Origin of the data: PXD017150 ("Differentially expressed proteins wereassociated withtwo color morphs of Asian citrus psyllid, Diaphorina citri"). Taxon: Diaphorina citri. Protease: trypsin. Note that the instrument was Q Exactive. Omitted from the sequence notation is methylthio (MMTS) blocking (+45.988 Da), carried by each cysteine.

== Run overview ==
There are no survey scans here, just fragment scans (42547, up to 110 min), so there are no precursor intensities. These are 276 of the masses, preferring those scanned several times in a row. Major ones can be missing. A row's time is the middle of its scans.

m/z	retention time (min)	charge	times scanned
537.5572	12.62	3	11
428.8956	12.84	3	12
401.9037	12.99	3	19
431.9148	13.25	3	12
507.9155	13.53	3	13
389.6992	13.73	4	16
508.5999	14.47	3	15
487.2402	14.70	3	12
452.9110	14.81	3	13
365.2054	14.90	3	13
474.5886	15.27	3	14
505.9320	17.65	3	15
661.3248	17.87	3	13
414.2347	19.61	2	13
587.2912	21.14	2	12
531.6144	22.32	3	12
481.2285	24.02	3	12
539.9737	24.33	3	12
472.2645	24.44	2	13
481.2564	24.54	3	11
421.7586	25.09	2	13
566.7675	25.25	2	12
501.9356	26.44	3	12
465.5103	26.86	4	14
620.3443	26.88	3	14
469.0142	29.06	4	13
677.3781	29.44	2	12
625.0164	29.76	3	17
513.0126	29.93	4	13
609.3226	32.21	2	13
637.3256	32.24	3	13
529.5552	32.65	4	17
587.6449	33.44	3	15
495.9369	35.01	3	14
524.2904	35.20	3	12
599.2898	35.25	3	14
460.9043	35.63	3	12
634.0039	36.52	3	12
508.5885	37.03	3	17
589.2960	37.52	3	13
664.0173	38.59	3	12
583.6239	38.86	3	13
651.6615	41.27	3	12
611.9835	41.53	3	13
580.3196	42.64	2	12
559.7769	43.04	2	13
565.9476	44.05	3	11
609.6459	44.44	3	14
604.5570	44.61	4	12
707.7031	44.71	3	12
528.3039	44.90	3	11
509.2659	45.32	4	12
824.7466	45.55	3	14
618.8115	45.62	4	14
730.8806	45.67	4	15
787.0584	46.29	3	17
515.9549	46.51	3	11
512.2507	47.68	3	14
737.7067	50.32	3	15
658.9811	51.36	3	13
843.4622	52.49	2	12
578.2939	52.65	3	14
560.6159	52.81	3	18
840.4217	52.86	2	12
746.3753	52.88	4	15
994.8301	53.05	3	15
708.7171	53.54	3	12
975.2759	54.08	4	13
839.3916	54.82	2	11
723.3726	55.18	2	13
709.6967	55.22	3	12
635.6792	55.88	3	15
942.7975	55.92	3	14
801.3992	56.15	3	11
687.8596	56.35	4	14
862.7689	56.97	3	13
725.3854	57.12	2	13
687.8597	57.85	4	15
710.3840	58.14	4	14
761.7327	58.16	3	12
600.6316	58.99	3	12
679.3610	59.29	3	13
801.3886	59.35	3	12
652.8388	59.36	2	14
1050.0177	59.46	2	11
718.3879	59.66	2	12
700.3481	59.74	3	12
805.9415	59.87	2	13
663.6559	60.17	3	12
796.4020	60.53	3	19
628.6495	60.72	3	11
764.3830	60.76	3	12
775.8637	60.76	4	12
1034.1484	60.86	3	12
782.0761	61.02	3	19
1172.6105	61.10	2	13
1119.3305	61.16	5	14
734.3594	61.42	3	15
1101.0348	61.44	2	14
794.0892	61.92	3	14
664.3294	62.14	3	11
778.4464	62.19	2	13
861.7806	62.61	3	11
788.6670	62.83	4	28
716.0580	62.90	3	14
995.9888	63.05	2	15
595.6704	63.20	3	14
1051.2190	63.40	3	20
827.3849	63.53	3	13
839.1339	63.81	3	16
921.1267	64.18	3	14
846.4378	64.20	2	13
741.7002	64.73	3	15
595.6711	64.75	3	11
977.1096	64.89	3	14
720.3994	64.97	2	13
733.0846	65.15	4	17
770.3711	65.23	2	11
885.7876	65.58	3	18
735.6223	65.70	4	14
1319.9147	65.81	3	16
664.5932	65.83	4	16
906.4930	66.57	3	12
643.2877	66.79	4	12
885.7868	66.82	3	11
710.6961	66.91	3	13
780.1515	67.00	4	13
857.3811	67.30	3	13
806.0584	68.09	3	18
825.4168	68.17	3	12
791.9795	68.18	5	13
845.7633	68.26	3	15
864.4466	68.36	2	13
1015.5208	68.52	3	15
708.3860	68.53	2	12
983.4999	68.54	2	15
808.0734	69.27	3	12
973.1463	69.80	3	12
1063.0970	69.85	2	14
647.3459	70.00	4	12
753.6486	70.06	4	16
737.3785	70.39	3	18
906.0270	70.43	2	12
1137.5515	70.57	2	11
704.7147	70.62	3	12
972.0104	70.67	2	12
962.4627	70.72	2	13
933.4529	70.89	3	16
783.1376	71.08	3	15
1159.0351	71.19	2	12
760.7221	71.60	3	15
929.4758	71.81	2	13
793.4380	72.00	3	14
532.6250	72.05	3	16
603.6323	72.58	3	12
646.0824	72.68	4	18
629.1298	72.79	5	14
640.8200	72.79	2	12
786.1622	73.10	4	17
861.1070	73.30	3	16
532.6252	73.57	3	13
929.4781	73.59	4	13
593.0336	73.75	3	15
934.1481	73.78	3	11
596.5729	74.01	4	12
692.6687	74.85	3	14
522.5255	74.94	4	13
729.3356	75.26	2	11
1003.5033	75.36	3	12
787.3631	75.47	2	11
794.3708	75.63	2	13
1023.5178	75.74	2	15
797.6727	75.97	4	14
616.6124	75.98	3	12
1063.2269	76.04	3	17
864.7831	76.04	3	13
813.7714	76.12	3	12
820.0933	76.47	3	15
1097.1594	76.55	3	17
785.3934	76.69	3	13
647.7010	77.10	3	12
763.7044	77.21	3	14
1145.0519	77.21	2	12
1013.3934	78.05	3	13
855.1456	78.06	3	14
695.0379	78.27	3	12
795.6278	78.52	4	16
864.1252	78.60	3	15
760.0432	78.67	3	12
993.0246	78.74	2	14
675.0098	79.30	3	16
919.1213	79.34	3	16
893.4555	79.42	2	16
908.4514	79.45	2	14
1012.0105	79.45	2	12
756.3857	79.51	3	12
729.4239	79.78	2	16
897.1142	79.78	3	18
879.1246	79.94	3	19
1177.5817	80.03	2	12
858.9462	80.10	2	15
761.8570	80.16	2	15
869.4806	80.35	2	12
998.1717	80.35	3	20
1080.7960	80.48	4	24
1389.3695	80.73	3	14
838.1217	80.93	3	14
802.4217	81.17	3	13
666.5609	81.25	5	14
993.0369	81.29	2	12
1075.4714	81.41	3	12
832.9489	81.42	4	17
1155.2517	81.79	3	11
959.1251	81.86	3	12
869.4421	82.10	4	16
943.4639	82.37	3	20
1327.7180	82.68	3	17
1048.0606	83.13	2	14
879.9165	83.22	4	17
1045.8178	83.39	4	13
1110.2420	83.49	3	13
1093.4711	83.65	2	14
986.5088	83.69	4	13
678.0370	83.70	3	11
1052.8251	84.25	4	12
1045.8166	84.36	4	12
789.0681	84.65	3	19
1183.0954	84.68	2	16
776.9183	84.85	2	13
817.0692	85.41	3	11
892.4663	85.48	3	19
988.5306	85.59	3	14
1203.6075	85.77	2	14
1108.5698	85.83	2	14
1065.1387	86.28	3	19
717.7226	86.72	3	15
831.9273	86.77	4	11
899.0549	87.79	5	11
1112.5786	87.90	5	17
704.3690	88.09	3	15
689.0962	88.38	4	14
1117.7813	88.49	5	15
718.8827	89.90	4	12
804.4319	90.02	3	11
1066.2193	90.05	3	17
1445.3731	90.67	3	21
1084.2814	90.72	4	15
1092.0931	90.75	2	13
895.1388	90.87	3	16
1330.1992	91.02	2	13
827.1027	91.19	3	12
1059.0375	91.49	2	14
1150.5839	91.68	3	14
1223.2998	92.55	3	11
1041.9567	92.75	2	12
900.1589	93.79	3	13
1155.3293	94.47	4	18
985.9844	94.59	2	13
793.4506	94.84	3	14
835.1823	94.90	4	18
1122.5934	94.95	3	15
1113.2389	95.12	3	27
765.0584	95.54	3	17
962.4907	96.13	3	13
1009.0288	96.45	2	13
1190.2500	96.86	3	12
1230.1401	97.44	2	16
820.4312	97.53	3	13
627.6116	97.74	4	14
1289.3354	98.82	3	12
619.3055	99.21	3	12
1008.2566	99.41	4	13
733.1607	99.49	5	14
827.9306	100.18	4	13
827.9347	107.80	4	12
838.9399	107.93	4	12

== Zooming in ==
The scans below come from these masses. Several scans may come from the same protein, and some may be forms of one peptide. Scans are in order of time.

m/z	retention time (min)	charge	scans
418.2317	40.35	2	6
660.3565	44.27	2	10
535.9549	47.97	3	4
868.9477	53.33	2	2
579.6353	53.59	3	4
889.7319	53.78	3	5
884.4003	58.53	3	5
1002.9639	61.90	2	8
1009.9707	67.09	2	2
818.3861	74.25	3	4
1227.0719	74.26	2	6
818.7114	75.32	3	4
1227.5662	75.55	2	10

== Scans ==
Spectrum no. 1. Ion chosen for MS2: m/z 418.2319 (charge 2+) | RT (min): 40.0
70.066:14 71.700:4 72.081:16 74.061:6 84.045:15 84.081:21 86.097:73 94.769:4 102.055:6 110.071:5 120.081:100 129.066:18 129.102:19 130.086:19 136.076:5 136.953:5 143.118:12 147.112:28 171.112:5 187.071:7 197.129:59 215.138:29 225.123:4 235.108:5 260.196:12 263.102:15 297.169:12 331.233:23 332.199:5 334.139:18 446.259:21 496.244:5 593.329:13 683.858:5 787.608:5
Suggested sequence: EIFDALK [90%]
Matched peaks: 120.081 F immonium, 86.097 L/I immonium, 215.138 a_2, 147.112 y_1, 331.233 y_3, 84.081 K-NH3 immonium, 446.259 y_4, 129.102 y_1-H2O, 130.086 y_1-NH3, 334.139 FDA internal, 263.102 FD internal, 84.045 E-H2O immonium, 593.329 y_5, 297.169 y_5++, 260.196 y_2, 187.071 DA internal, 102.055 a_1, 235.108 FD-CO internal, 225.123 b_2-H2O

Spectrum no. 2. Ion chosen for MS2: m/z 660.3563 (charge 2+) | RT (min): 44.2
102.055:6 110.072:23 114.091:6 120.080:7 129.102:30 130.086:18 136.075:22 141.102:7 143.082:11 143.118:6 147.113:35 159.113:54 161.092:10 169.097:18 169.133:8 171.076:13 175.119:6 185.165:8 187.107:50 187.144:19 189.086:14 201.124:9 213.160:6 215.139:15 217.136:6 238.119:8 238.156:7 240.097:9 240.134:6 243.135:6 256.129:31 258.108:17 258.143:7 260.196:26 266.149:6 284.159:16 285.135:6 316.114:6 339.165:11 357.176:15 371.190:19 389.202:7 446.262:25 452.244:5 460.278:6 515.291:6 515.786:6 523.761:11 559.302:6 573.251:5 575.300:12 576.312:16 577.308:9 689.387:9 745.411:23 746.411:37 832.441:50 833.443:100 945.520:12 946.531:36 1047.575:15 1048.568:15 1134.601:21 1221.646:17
Suggested sequence: VSSTLSGLEGELK [99%]
Matched peaks: 159.113 a_2, 832.441 y_8, 187.107 b_2, 147.113 y_1, 256.129 b_3-H2O, 129.102 y_1-H2O, 260.196 y_2, 446.262 y_4, 745.411 b_8, 169.097 b_2-H2O, 130.086 y_1-NH3, 357.176 b_4-H2O, 945.520 y_9, 575.300 b_6, 389.202 SSTL internal, 258.143 LSG internal, 240.134 LSG-H2O internal, 316.114 EGE internal, 102.055 E immonium

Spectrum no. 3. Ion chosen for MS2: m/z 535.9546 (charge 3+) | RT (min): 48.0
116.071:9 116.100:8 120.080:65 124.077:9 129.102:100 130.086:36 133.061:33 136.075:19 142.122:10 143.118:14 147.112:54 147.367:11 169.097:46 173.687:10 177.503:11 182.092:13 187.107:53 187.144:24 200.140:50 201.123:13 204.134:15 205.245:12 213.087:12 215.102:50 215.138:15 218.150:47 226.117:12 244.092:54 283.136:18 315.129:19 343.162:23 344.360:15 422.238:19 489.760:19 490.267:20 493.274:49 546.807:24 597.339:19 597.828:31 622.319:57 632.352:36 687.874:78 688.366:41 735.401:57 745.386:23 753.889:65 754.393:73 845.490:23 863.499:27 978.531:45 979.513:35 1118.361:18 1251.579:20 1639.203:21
Suggested sequence: VDQATLDKLEAGFAK [99%]
Matched peaks: 129.102 y_1-H2O, 687.874 y_13-NH3++, 754.393 y_14++ iso1, 120.080 F immonium, 753.889 y_14++, 735.401 y_7, 622.319 y_6, 147.112 y_1, 244.092 DQ internal, 187.107 a_2, 200.140 y_2-H2O, 215.102 b_2, 493.274 y_5, 218.150 y_2, 978.531 y_9, 130.086 y_1-NH3, 632.352 y_12++, 863.499 y_8, 187.144 TL-CO internal, 745.386 y_14-NH3++, 343.162 b_3, 845.490 y_8-H2O, 489.760 y_9++, 315.129 DQA internal, 422.238 y_4, 215.138 TL internal, 201.123 y_2-NH3

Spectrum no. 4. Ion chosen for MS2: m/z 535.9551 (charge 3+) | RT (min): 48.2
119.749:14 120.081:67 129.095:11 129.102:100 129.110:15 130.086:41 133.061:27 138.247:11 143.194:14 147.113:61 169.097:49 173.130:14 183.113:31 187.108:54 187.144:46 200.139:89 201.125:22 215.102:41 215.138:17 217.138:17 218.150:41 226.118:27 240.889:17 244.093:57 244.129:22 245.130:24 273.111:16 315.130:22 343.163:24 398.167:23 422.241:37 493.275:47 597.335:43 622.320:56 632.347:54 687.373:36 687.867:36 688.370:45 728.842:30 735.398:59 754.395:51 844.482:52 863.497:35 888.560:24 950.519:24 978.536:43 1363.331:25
Same precursor as scan 3 and at about the same time. Recurring here: that scan's y_2, y_4, y_5, y_6, y_7, y_8, y_9 and y_12++.
Suggested sequence: VDQATLDKLEAGFAK [99%]
Matched peaks: 129.102 y_1-H2O, 200.139 y_2-H2O, 120.081 F immonium, 147.113 y_1, 735.398 y_7, 244.093 DQ internal, 622.320 y_6, 632.347 y_12++, 187.108 a_2, 493.275 y_5, 187.144 TL-CO internal, 688.370 y_13-NH3++ iso1, 978.536 y_9, 218.150 y_2, 130.086 y_1-NH3, 215.102 b_2, 422.241 y_4, 687.867 y_13-NH3++, 687.373 y_13-H2O++, 863.497 y_8, 183.113 y_3++, 343.163 b_3, 201.125 y_2-NH3, 244.129 DK internal, 315.130 DQA internal, 215.138 TL internal

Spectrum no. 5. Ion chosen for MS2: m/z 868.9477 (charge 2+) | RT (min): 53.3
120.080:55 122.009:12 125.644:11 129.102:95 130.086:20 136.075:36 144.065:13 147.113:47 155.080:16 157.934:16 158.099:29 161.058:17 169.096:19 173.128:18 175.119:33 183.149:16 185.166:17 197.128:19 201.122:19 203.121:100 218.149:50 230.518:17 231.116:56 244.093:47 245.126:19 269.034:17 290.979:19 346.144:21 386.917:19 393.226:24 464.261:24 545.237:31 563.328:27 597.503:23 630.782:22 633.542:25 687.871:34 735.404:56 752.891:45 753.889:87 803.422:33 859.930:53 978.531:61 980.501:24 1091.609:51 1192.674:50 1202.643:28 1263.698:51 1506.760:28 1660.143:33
Against scan 4, the neutral mass is about 131.04 Da heavier. Shared peaks include that scan's y_1, y_2, y_7 and y_9. Shifted by that mass: scan 4's b_2 to 346.144 (b_3 here).
Suggested sequence: MVDQATLDKLEAGFAK [99%]
Matched peaks: 203.121 a_2, 129.102 y_1-H2O, 753.889 y_14++, 978.531 y_9, 231.116 b_2, 735.404 y_7, 120.080 F immonium, 859.930 prec-H2O++, 1263.698 y_12, 1091.609 y_10, 1192.674 y_11, 218.149 y_2, 147.113 y_1, 244.093 DQ internal, 687.871 y_13-NH3++, 803.422 y_15++, 545.237 b_5, 1506.760 y_14, 346.144 b_3, 130.086 y_1-NH3, 201.122 y_2-NH3

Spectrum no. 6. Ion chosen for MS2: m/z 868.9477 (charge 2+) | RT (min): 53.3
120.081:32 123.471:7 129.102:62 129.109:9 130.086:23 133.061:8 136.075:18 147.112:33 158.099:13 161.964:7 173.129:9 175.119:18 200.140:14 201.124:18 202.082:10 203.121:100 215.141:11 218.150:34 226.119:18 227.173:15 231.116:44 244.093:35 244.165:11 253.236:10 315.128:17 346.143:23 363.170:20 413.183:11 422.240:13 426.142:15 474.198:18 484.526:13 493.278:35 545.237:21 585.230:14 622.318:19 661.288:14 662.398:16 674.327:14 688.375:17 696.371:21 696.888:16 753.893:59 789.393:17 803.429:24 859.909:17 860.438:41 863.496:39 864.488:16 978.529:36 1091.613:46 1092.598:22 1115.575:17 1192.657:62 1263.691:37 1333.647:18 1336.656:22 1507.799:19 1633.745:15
The same precursor as scan 5 and at about the same time. The peaks in common include that scan's y_1, y_2, y_9, y_10, y_11, y_12, y_14++ and y_15++.
Suggested sequence: MVDQATLDKLEAGFAK [99%]
Matched peaks: 203.121 a_2, 129.102 y_1-H2O, 1192.657 y_11, 753.893 y_14++, 1091.613 y_10, 231.116 b_2, 860.438 prec-NH3++, 863.496 y_8, 1263.691 y_12, 978.529 y_9, 493.278 y_5, 244.093 DQ internal, 218.150 y_2, 147.112 y_1, 120.081 F immonium, 803.429 y_15++, 346.143 b_3, 130.086 y_1-NH3, 545.237 b_5, 696.371 y_13++, 622.318 y_6, 474.198 b_4, 201.124 y_2-NH3, 1115.575 b_10, 315.128 DQA internal, 200.140 y_2-H2O, 422.240 y_4

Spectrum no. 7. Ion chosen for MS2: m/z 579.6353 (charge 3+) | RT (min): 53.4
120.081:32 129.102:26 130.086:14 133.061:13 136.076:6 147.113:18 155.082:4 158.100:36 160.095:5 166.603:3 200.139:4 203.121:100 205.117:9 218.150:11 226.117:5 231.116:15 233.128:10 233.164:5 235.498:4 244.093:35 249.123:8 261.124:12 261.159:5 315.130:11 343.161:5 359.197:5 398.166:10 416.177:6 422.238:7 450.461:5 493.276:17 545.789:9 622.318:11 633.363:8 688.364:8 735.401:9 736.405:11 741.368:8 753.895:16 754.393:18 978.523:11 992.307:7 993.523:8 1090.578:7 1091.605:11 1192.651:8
Same neutral mass as scan 5, in a different charge state and at about the same time. Shared peaks include that scan's b_2, y_1, y_2, y_7, y_9, y_10, y_11 and y_14++.
Suggested sequence: MVDQATLDKLEAGFAK [99%]
Matched peaks: 203.121 a_2, 244.093 DQ internal, 120.081 F immonium, 129.102 y_1-H2O, 147.113 y_1, 754.393 y_14++ iso1, 493.276 y_5, 753.895 y_14++, 231.116 b_2, 130.086 y_1-NH3, 978.523 y_9, 622.318 y_6, 315.130 DQA internal, 1091.605 y_10, 218.150 y_2, 735.401 y_7, 1192.651 y_11, 422.238 y_4, 416.177 DQAT internal, 343.161 VDQ internal, 359.197 y_7-H2O++, 200.139 y_2-H2O

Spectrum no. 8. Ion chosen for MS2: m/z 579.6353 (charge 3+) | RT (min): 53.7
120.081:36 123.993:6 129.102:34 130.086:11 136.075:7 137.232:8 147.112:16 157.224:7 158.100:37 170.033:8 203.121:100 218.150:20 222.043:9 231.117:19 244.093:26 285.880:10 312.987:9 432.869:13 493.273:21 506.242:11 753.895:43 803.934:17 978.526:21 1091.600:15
Same precursor as scan 7 and at about the same time. Shared peaks include scan 7's b_2, y_1, y_2, y_5, y_9 and y_14++.
Suggested sequence: MVDQATLDKLEAGFAK [90%]
Matched peaks: 203.121 a_2, 753.895 y_14++, 120.081 F immonium, 129.102 y_1-H2O, 244.093 DQ internal, 978.526 y_9, 493.273 y_5, 218.150 y_2, 231.117 b_2, 147.112 y_1, 130.086 y_1-NH3

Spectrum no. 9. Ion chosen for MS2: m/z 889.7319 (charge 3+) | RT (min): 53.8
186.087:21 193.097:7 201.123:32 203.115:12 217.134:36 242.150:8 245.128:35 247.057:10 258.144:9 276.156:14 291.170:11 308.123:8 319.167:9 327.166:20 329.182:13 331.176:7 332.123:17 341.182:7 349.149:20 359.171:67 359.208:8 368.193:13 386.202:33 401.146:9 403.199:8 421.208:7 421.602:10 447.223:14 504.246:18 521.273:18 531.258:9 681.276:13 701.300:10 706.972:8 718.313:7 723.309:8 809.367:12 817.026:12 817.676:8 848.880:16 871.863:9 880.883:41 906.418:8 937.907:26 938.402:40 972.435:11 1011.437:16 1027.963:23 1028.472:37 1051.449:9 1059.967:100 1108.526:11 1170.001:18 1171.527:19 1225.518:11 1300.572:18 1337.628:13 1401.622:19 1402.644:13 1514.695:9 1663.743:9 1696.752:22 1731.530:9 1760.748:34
Suggested sequence: SLQGYPFNPCLTEAQYKEM(+15.99)EEK [99%]
Matched peaks: 1059.967 y_17++, 359.171 PFN internal, 880.883 y_14++, 938.402 y_15++ iso1, 1028.472 y_17-CH4SO++ iso1, 217.134 PF-CO internal, 245.128 PF internal, 1760.748 y_14, 386.202 b_4, 201.123 b_2, 937.907 y_15++, 1027.963 y_17-CH4SO++, 1696.752 y_14-CH4SO, 186.087 QG internal, 349.149 QGY internal, 1401.622 y_11, 1171.527 y_9, 1170.001 y_19++, 1300.572 y_10, 1011.437 y_16++, 848.880 y_14-CH4SO++, 276.156 y_2, 329.182 b_3, 368.193 b_4-H2O, 1337.628 y_11-CH4SO, 681.276 y_5, 809.367 y_6, 1225.518 y_20-NH3++, 972.435 y_7, 247.057 PC internal, 531.258 b_5-H2O, 1514.695 y_12, 1051.449 y_17-NH3++, 258.144 y_2-H2O, 871.863 y_14-H2O++, 242.150 LQ internal, 403.199 YKE-H2O internal, 421.208 YKE internal

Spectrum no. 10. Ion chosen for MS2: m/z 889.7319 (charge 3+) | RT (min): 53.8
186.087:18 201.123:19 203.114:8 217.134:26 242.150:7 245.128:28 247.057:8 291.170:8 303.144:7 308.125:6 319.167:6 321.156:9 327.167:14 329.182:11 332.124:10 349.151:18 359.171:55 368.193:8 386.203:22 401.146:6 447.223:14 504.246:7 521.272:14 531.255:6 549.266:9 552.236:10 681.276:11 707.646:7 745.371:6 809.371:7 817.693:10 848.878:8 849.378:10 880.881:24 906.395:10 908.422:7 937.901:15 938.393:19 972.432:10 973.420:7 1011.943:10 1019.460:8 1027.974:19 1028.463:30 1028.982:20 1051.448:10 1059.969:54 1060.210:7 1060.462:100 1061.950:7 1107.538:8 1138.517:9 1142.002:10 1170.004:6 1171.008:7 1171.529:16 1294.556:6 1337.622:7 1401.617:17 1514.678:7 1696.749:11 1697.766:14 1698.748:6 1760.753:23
The same precursor as scan 9 and at about the same time. Recurring here: scan 9's y_7, y_9, y_11, y_14, y_14++, y_15++, y_17++ and y_19++.
Suggested sequence: SLQGYPFNPCLTEAQYKEM(+15.99)EEK [99%]
Matched peaks: 359.171 PFN internal, 1059.969 y_17++, 880.881 y_14++, 1760.753 y_14, 386.203 b_4, 201.123 b_2, 349.151 QGY internal, 1401.617 y_11, 1171.529 y_9, 937.901 y_15++, 1697.766 y_14-CH4SO iso1, 521.272 a_5, 329.182 b_3, 1696.749 y_14-CH4SO, 681.276 y_5, 1051.448 y_17-NH3++, 972.432 y_7, 849.378 y_14-CH4SO++ iso1, 552.236 y_4, 549.266 b_5, 848.878 y_14-CH4SO++, 368.193 b_4-H2O, 1107.538 y_9-CH4SO, 1337.622 y_11-CH4SO, 809.371 y_6, 1170.004 y_19++, 531.255 b_5-H2O, 745.371 y_6-CH4SO

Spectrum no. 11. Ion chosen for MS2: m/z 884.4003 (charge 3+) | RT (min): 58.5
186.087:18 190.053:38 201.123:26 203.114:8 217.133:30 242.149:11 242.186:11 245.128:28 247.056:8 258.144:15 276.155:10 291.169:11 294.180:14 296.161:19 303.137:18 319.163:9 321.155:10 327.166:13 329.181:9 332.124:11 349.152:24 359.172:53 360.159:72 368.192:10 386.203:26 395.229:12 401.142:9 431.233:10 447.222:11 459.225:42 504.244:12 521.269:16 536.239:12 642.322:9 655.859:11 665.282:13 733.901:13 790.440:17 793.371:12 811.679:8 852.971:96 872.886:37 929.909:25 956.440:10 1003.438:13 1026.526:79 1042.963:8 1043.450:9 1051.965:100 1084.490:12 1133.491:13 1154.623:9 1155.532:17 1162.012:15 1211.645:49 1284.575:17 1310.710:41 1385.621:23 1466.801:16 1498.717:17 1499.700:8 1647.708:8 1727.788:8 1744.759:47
Relative to scan 9, this peptide measures about 15.99 Da lighter. Shared peaks include that scan's b_2, b_3, b_4 and y_2. Moved by the same mass: that scan's y_5 to 665.282, y_6 to 793.371, y_7 to 956.440, y_9 to 1155.532, y_10 to 1284.575.
Suggested sequence: SLQGYPFNPCLTEAQYKEMEEK [99%]
Matched peaks: 1051.965 y_17++, 359.172 PFN internal, 1744.759 y_14, 872.886 y_14++, 201.123 b_2, 386.203 b_4, 929.909 y_15++, 349.152 QGY internal, 1385.621 y_11, 1498.717 y_12, 1155.532 y_9, 1284.575 y_10, 258.144 y_2-H2O, 1162.012 y_19++, 665.282 y_5, 1133.491 y_18++, 1003.438 y_16++, 536.239 y_4, 1084.490 y_8, 793.371 y_6, 956.440 y_7, 276.155 y_2, 368.192 b_4-H2O, 329.181 b_3, 1043.450 y_17-NH3++, 1042.963 y_17-H2O++, 1647.708 y_13

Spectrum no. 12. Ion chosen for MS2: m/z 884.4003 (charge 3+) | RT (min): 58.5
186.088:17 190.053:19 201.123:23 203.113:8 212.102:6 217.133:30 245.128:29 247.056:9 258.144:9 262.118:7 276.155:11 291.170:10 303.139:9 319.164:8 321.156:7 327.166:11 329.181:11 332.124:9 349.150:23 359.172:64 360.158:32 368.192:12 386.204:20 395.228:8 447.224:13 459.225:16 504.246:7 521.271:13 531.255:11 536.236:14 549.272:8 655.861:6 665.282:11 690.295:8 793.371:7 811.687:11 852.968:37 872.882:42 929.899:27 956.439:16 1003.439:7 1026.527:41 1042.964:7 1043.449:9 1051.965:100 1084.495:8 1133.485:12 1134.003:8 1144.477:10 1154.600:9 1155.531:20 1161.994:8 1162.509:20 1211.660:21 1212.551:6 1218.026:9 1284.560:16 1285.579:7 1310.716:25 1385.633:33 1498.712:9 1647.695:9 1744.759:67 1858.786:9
Same precursor as scan 11 and at about the same time. The peaks in common include scan 11's y_13, y_14, y_14++, y_15++, y_16++, y_17++, y_18++ and y_19++.
Suggested sequence: SLQGYPFNPCLTEAQYKEMEEK [99%]
Matched peaks: 1051.965 y_17++, 1744.759 y_14, 359.172 PFN internal, 872.882 y_14++, 1385.633 y_11, 217.133 PF-CO internal, 245.128 PF internal, 929.899 y_15++, 349.150 QGY internal, 201.123 b_2, 1155.531 y_9, 386.204 b_4, 186.088 QG internal, 1284.560 y_10, 956.439 y_7, 536.236 y_4, 521.271 a_5, 1133.485 y_18++, 368.192 b_4-H2O, 665.282 y_5, 276.155 y_2, 531.255 b_5-H2O, 329.181 b_3, 1647.695 y_13, 1043.449 y_17-NH3++, 1498.712 y_12, 247.056 PC internal, 258.144 y_2-H2O, 1858.786 b_16, 1084.495 y_8, 1161.994 y_19++, 549.272 b_5, 1042.964 y_17-H2O++, 1003.439 y_16++, 262.118 FN internal, 793.371 y_6, 212.102 NP internal

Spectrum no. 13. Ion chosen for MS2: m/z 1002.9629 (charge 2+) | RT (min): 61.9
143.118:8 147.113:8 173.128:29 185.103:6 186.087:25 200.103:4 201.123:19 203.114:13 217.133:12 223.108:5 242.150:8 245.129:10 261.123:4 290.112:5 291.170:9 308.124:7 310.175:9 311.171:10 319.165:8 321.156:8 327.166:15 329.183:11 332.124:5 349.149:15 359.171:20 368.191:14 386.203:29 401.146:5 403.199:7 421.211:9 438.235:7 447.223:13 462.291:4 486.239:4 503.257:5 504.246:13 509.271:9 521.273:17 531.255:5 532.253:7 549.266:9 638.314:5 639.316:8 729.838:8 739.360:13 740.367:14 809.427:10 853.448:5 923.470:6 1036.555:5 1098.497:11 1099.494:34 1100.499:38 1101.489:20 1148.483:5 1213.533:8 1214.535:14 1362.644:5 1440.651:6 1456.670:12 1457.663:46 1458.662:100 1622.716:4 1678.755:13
Relative to scan 11, this peptide measures about 646.27 Da lighter. The peaks in common include scan 11's b_2, b_3 and b_4. Shifted by that mass: that scan's y_7 to 310.175 (y_2 here), y_9 to 509.271 (y_4 here), y_10 to 638.314 (y_5 here), y_11 to 739.360 (y_6 here), y_14 to 1098.497 (y_9 here).
Suggested sequence: SLQGYPFNPCLTEAQYK [99%]
Matched peaks: 386.203 b_4, 173.128 a_2, 359.171 PFN internal, 201.123 b_2, 521.273 a_5, 349.149 QGY internal, 368.191 b_4-H2O, 739.360 y_6, 1456.670 y_12, 1098.497 y_9, 329.183 b_3, 311.171 b_3-H2O, 509.271 y_4, 310.175 y_2, 549.266 b_5, 421.211 y_3-NH3, 147.113 y_1, 438.235 y_3, 638.314 y_5, 531.255 b_5-H2O

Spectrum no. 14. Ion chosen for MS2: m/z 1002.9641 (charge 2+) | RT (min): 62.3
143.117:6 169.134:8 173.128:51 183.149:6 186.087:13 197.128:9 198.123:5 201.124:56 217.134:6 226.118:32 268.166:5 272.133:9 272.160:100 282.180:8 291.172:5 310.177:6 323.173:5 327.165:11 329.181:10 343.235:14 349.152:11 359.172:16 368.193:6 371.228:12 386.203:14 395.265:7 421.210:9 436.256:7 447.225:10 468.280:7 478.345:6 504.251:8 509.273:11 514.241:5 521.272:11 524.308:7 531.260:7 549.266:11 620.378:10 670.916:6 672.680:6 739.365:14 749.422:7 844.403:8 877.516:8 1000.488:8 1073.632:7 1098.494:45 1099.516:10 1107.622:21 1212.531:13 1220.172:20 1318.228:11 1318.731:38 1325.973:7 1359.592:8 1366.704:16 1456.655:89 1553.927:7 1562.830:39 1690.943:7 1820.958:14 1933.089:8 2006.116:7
The same precursor as scan 13 and at about the same time. Recurring here: scan 13's b_3, b_4, b_5, y_2, y_4, y_6, y_9 and y_12.
Suggested sequence: SLQGYPFNPCLTEAQYK [99%]
Matched peaks: 1456.655 y_12, 201.124 b_2, 173.128 a_2, 1098.494 y_9, 359.172 PFN internal, 386.203 b_4, 739.365 y_6, 1212.531 y_10, 521.272 a_5, 349.152 QGY internal, 549.266 b_5, 509.273 y_4, 329.181 b_3, 421.210 y_3-NH3, 1359.592 y_11, 531.260 b_5-H2O, 310.177 y_2, 368.193 b_4-H2O

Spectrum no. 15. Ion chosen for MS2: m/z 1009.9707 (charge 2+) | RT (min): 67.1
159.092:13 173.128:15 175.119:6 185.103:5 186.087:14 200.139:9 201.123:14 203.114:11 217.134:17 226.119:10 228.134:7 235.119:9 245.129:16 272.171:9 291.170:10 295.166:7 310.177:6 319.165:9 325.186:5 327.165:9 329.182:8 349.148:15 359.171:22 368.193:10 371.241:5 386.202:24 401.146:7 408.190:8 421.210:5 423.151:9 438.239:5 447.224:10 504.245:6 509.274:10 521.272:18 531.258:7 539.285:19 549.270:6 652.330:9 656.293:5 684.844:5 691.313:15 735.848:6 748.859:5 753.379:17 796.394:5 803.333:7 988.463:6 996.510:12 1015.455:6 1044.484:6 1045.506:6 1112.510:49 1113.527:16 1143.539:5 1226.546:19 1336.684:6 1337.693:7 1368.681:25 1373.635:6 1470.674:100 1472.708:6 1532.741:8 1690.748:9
Compared with scan 14, the neutral mass is about 14.01 Da heavier. Recurring here: scan 14's b_2, b_3, b_4, b_5, y_2 and y_4. Moved by the same mass: scan 14's y_6 to 753.379, y_9 to 1112.510, y_10 to 1226.546, y_11 to 1373.635, y_12 to 1470.674.
Suggested sequence: SLQGYPFNPCLTE(+14.02)AQYK [90%]
Matched peaks: 1470.674 y_12, 1112.510 y_9, 386.202 b_4, 359.171 PFN internal, 1226.546 y_10, 521.272 a_5, 217.134 PF-CO internal, 753.379 y_6, 245.129 PF internal, 349.148 QGY internal, 173.128 a_2, 186.087 QG internal, 201.123 b_2, 368.193 b_4-H2O, 509.274 y_4, 1690.748 y_14, 652.330 y_5, 408.190 YPF internal, 329.182 b_3, 531.258 b_5-H2O, 310.177 y_2, 1373.635 y_11, 1015.455 y_8, 549.270 b_5, 735.848 y_12++, 421.210 y_3-NH3, 438.239 y_3

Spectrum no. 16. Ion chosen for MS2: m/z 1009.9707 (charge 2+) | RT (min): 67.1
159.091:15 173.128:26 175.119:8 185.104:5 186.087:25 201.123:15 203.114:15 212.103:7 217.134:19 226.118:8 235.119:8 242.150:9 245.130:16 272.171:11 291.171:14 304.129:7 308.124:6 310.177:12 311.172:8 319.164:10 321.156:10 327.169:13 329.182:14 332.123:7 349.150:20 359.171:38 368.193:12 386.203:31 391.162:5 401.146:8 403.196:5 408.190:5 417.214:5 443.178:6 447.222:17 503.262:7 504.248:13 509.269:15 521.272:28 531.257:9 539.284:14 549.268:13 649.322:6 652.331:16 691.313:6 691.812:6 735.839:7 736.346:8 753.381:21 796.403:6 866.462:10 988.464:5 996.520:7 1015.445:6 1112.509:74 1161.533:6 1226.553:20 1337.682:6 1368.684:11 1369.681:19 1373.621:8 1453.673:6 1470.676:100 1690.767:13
The same precursor as scan 15 and at about the same time. Shared peaks include scan 15's y_6, y_8, y_9, y_10, y_11, y_12, y_12++ and y_14.
Suggested sequence: SLQGYPFNPCLTE(+14.02)AQYK [90%]
Matched peaks: 1470.676 y_12, 1112.509 y_9, 359.171 PFN internal, 386.203 b_4, 521.272 a_5, 173.128 a_2, 186.087 QG internal, 753.381 y_6, 1226.553 y_10, 349.150 QGY internal, 217.134 PF-CO internal, 652.331 y_5, 245.130 PF internal, 201.123 b_2, 509.269 y_4, 329.182 b_3, 1690.767 y_14, 549.268 b_5, 368.193 b_4-H2O, 310.177 y_2, 866.462 y_7, 242.150 LQ internal, 531.257 b_5-H2O, 736.346 y_6-NH3, 311.172 b_3-H2O, 1373.621 y_11, 212.103 NP internal, 735.839 y_12++, 1015.445 y_8, 408.190 YPF internal

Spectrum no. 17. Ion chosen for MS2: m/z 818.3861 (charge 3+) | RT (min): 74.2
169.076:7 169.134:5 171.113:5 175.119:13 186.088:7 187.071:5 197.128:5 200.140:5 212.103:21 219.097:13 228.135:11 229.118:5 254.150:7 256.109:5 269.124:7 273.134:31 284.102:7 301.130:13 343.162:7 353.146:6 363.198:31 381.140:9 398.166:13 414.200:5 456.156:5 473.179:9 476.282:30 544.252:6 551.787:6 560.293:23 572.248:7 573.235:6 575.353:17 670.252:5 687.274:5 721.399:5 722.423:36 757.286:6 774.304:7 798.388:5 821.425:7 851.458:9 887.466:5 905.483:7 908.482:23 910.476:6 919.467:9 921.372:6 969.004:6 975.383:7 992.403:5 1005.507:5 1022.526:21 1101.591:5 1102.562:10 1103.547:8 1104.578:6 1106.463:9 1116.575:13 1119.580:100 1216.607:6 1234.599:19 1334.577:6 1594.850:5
Suggested sequence: NWGDVDSFANLDPNGEFVISTR [99%]
Matched peaks: 1119.580 y_10, 722.423 y_6, 363.198 y_3, 273.134 a_2, 476.282 y_4, 908.482 y_8, 560.293 y_10++, 212.103 PN internal, 1022.526 y_9, 1234.599 y_11, 575.353 y_5, 175.119 y_1, 301.130 b_2, 398.166 PNGE internal, 228.135 NL internal, 1102.562 y_10-NH3, 473.179 b_4, 1106.463 b_10, 851.458 y_7, 975.383 b_9-NH3, 774.304 b_7, 343.162 NLD internal, 269.124 PNG internal, 572.248 b_5, 186.088 AN internal, 284.102 b_2-NH3, 551.787 y_10-NH3++, 921.372 b_8, 1334.577 b_12, 544.252 a_5, 757.286 b_7-NH3, 1216.607 y_11-H2O, 1005.507 y_9-NH3, 414.200 ANLD internal, 992.403 b_9, 229.118 LD internal, 187.071 GE internal, 200.140 NL-CO internal, 687.274 b_6, 456.156 b_4-NH3, 670.252 b_6-NH3

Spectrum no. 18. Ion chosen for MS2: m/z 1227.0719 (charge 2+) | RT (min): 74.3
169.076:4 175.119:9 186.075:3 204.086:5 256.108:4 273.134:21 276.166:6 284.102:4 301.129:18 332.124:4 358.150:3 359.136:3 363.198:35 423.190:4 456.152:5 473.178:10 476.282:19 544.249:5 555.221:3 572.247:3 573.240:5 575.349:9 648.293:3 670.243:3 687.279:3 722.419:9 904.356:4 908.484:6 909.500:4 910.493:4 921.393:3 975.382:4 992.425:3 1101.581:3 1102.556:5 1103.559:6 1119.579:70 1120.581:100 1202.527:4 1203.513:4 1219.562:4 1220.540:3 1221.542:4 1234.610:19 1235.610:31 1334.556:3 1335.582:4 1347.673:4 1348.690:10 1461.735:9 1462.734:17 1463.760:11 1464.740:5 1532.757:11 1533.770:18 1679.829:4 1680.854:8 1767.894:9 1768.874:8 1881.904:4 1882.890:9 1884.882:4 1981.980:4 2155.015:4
Same neutral mass as scan 17, at another charge and at about the same time. The peaks in common include scan 17's y_1, y_3, y_4, y_5, y_6, y_8, y_10 and y_11.
Suggested sequence: NWGDVDSFANLDPNGEFVISTR [99%]
Matched peaks: 1119.579 y_10, 363.198 y_3, 273.134 a_2, 1234.610 y_11, 476.282 y_4, 301.129 b_2, 1533.770 y_14 iso1, 1532.757 y_14, 473.178 b_4, 722.419 y_6, 175.119 y_1, 575.349 y_5, 1461.735 y_13, 908.484 y_8, 1103.559 y_10-NH3 iso1, 276.166 y_2, 1102.556 y_10-NH3, 456.152 b_4-NH3, 544.249 a_5, 1347.673 y_12, 975.382 b_9-NH3, 284.102 b_2-NH3, 1679.829 y_15, 1202.527 b_11-NH3, 1881.904 y_17, 904.356 b_8-NH3, 555.221 b_5-NH3, 1334.556 b_12, 359.136 WGD internal, 1101.581 y_10-H2O, 358.150 b_3, 687.279 b_6, 572.247 b_5, 670.243 b_6-NH3, 992.425 b_9

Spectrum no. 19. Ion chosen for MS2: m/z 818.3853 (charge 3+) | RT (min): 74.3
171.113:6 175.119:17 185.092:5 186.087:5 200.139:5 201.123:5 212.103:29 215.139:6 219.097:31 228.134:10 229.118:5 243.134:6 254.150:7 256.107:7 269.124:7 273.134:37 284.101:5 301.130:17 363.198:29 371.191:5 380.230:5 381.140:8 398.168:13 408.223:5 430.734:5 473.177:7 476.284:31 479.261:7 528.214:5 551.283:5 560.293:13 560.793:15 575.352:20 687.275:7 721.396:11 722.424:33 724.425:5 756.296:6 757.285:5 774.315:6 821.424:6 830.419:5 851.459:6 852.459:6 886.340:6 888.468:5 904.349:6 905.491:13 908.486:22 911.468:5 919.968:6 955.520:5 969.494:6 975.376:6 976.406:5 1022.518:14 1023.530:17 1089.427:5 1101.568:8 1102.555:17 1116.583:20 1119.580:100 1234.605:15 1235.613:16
The same precursor as scan 17 and at about the same time. The peaks in common include scan 17's y_5, y_6, y_7, y_8, y_9, y_10, y_10++ and y_11.
Suggested sequence: NWGDVDSFANLDPNGEFVISTR [99%]
Matched peaks: 1119.580 y_10, 273.134 a_2, 722.424 y_6, 476.284 y_4, 363.198 y_3, 212.103 PN internal, 908.486 y_8, 575.352 y_5, 301.130 b_2, 1102.555 y_10-NH3, 1023.530 y_9 iso1, 175.119 y_1, 1235.613 y_11 iso1, 1234.605 y_11, 560.793 y_10++ iso1, 1022.518 y_9, 560.293 y_10++, 398.168 PNGE internal, 228.134 NL internal, 1101.568 y_10-H2O, 269.124 PNG internal, 687.275 b_6, 473.177 b_4, 774.315 b_7, 852.459 y_7 iso1, 851.459 y_7, 904.349 b_8-NH3, 975.376 b_9-NH3, 756.296 b_7-H2O, 229.118 LD internal, 284.101 b_2-NH3, 200.139 NL-CO internal, 186.087 AN internal, 757.285 b_7-NH3, 201.123 IS internal, 551.283 y_10-H2O++, 1089.427 b_10-NH3

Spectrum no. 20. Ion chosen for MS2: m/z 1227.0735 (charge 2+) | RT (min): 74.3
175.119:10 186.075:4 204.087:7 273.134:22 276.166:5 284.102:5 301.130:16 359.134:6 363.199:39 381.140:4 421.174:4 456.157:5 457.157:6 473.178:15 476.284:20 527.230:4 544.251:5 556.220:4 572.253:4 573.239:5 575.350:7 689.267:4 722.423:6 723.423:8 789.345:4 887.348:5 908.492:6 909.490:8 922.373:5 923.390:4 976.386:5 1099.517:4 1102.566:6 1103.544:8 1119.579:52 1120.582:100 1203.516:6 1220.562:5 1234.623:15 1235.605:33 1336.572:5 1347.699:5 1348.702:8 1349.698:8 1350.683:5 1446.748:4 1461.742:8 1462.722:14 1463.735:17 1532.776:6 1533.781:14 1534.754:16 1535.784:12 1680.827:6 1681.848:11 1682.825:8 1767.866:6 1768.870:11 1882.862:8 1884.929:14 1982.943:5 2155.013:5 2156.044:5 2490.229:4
The same neutral mass as scan 19, in a different charge state and at about the same time. Shared peaks include scan 19's y_1, y_3, y_4, y_5, y_6, y_8, y_10 and y_11.
Suggested sequence: NWGDVDSFANLDPNGEFVISTR [99%]
Matched peaks: 1119.579 y_10, 363.199 y_3, 273.134 a_2, 476.284 y_4, 301.130 b_2, 473.178 b_4, 1234.623 y_11, 175.119 y_1, 1348.702 y_12 iso1, 1349.698 y_12 iso2, 1461.742 y_13, 575.350 y_5, 722.423 y_6, 359.134 WGD internal, 908.492 y_8, 1532.776 y_14, 1102.566 y_10-NH3, 544.251 a_5, 1347.699 y_12, 276.166 y_2, 456.157 b_4-NH3, 284.102 b_2-NH3, 421.174 DSFA internal, 572.253 b_5

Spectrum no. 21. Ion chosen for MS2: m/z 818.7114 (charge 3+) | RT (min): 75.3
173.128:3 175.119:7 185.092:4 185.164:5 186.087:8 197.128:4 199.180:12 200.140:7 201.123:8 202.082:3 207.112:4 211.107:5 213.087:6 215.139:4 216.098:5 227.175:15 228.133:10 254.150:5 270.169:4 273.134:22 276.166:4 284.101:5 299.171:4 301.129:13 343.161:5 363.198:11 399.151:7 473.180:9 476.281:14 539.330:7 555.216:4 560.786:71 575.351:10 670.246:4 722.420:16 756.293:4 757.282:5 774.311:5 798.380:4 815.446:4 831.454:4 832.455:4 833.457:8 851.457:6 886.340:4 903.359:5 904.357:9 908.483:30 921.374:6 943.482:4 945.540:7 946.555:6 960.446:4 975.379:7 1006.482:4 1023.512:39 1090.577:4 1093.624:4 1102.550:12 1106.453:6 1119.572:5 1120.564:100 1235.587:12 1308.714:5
Against scan 17, the neutral mass is about 0.98 Da heavier. Shared peaks include scan 17's b_10, y_1, y_3, y_4, y_5, y_6, y_7 and y_8. Moved by the same mass, divided by the ion's charge: that scan's y_9 to 1023.512, y_10 to 1120.564, y_10++ to 560.786, y_11 to 1235.587.
Suggested sequence: NWGDVDSFANLDPN(+0.98)GEFVISTR [99%]
Matched peaks: 1120.564 y_10, 560.786 y_10++, 1023.512 y_9, 908.483 y_8, 273.134 a_2, 722.420 y_6, 476.281 y_4, 301.129 b_2, 1102.550 y_10-H2O, 1235.587 y_11, 363.198 y_3, 575.351 y_5, 228.133 NL internal, 473.180 b_4, 833.457 y_7-H2O, 201.123 IS internal, 186.087 AN internal, 175.119 y_1, 399.151 PN(+0.98)GE internal, 975.379 b_9-NH3, 200.140 NL-CO internal, 1106.453 b_10, 921.374 b_8, 213.087 DP internal, 851.457 y_7, 343.161 NLD internal, 903.359 b_8-H2O, 284.101 b_2-NH3, 774.311 b_7, 757.282 b_7-NH3, 670.246 b_6-NH3, 299.171 ANL internal, 555.216 b_5-NH3, 276.166 y_2, 1006.482 y_9-NH3, 185.092 DP-CO internal, 756.293 b_7-H2O, 173.128 IS-CO internal

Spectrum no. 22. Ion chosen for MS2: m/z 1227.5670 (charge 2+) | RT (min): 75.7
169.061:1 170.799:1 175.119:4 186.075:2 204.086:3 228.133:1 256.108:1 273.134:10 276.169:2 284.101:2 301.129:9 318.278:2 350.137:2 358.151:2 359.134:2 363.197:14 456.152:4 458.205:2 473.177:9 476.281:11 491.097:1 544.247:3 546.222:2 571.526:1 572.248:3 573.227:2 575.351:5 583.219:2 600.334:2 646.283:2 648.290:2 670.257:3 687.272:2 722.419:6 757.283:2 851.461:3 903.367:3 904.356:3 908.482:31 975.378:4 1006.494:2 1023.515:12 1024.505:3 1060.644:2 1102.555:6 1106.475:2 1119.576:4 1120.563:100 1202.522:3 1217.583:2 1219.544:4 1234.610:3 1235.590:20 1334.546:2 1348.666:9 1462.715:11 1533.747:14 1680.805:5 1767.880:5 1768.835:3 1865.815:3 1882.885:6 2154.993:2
Same neutral mass as scan 21, in a different charge state and at about the same time. The peaks in common include scan 21's y_4, y_5, y_6, y_7, y_8, y_9, y_10 and y_11.
Suggested sequence: NWGDVDSFANLDPN(+0.98)GEFVISTR [99%]
Matched peaks: 1120.563 y_10, 908.482 y_8, 1235.590 y_11, 363.197 y_3, 1533.747 y_14, 1023.515 y_9, 1462.715 y_13, 476.281 y_4, 273.134 a_2, 301.129 b_2, 473.177 b_4, 1348.666 y_12, 1102.555 y_10-H2O, 722.419 y_6, 1882.885 y_17, 1680.805 y_15, 575.351 y_5, 975.378 b_9-NH3, 1219.544 b_11, 456.152 b_4-NH3, 175.119 y_1, 904.356 b_8-NH3, 1202.522 b_11-NH3, 903.367 b_8-H2O, 851.461 y_7, 544.247 a_5, 572.248 b_5, 284.101 b_2-NH3, 1334.546 b_12, 687.272 b_6, 1006.494 y_9-NH3, 757.283 b_7-NH3, 359.134 WGD internal, 1217.583 y_11-H2O, 546.222 PN(+0.98)GEF internal, 276.169 y_2, 358.151 b_3, 350.137 DSF internal, 458.205 WGDV internal, 228.133 NL internal

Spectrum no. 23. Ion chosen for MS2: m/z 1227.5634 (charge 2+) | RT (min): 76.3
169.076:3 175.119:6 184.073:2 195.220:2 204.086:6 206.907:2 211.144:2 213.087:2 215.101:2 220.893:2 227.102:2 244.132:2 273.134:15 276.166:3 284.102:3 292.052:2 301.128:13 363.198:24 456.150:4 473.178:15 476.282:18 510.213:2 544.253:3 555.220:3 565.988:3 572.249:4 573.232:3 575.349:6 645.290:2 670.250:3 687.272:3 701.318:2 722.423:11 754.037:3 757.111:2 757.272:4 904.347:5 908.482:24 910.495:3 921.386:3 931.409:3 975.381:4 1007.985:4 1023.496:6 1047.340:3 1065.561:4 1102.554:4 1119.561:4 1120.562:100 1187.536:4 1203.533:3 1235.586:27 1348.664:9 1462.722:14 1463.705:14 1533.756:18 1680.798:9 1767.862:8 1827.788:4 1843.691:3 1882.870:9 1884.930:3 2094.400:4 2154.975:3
Same neutral mass as scan 21, at another charge. Recurring here: that scan's y_3, y_4, y_5, y_6, y_8, y_9, y_10 and y_11.
Suggested sequence: NWGDVDSFANLDPN(+0.98)GEFVISTR [99%]
Matched peaks: 1120.562 y_10, 1235.586 y_11, 363.198 y_3, 908.482 y_8, 476.282 y_4, 1533.756 y_14, 273.134 a_2, 473.178 b_4, 1462.722 y_13, 301.128 b_2, 722.423 y_6, 1882.870 y_17, 1680.798 y_15, 1348.664 y_12, 1767.862 y_16, 575.349 y_5, 1023.496 y_9, 175.119 y_1, 904.347 b_8-NH3, 1102.554 y_10-H2O, 975.381 b_9-NH3, 757.272 b_7-NH3, 572.249 b_5, 456.150 b_4-NH3, 544.253 a_5, 921.386 b_8, 555.220 b_5-NH3, 687.272 b_6, 670.250 b_6-NH3, 284.102 b_2-NH3, 276.166 y_2, 645.290 PN(+0.98)GEFV internal, 213.087 DP internal, 215.101 DV internal

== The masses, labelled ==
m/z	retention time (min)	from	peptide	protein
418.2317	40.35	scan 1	EIFDALK	arginine kinase (A0A3Q0J1H2)
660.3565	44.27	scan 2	VSSTLSGLEGELK	arginine kinase (A0A3Q0J1H2)
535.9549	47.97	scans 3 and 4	VDQATLDKLEAGFAK	arginine kinase (A0A3Q0J1H2)
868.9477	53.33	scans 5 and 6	MVDQATLDKLEAGFAK	arginine kinase (A0A3Q0J1H2)
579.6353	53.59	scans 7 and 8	MVDQATLDKLEAGFAK	arginine kinase (A0A3Q0J1H2)
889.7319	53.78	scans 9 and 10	SLQGYPFNPCLTEAQYKEM(+15.99)EEK	arginine kinase (A0A3Q0J1H2)
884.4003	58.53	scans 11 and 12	SLQGYPFNPCLTEAQYKEMEEK	arginine kinase (A0A3Q0J1H2)
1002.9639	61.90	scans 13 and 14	SLQGYPFNPCLTEAQYK	arginine kinase (A0A3Q0J1H2)
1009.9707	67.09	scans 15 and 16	SLQGYPFNPCLTE(+14.02)AQYK	arginine kinase (A0A3Q0J1H2)
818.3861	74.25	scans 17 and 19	NWGDVDSFANLDPNGEFVISTR	arginine kinase (A0A3Q0J1H2)
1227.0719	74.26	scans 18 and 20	NWGDVDSFANLDPNGEFVISTR	arginine kinase (A0A3Q0J1H2)
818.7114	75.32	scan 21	NWGDVDSFANLDPN(+0.98)GEFVISTR	arginine kinase (A0A3Q0J1H2)
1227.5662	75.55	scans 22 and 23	NWGDVDSFANLDPN(+0.98)GEFVISTR	arginine kinase (A0A3Q0J1H2)

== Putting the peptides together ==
- Scans 1, 2, 3, 4, 5, 6, 7, 8, 9, 10, 11, 12, 13, 14, 15, 16, 17, 18, 19, 20, 21, 22 and 23: 7 peptides of arginine kinase (LOC103508767, A0A3Q0J1H2). These scans cover residues 32-47, 64-70, 133-154 and 160-194 of its 339 residues.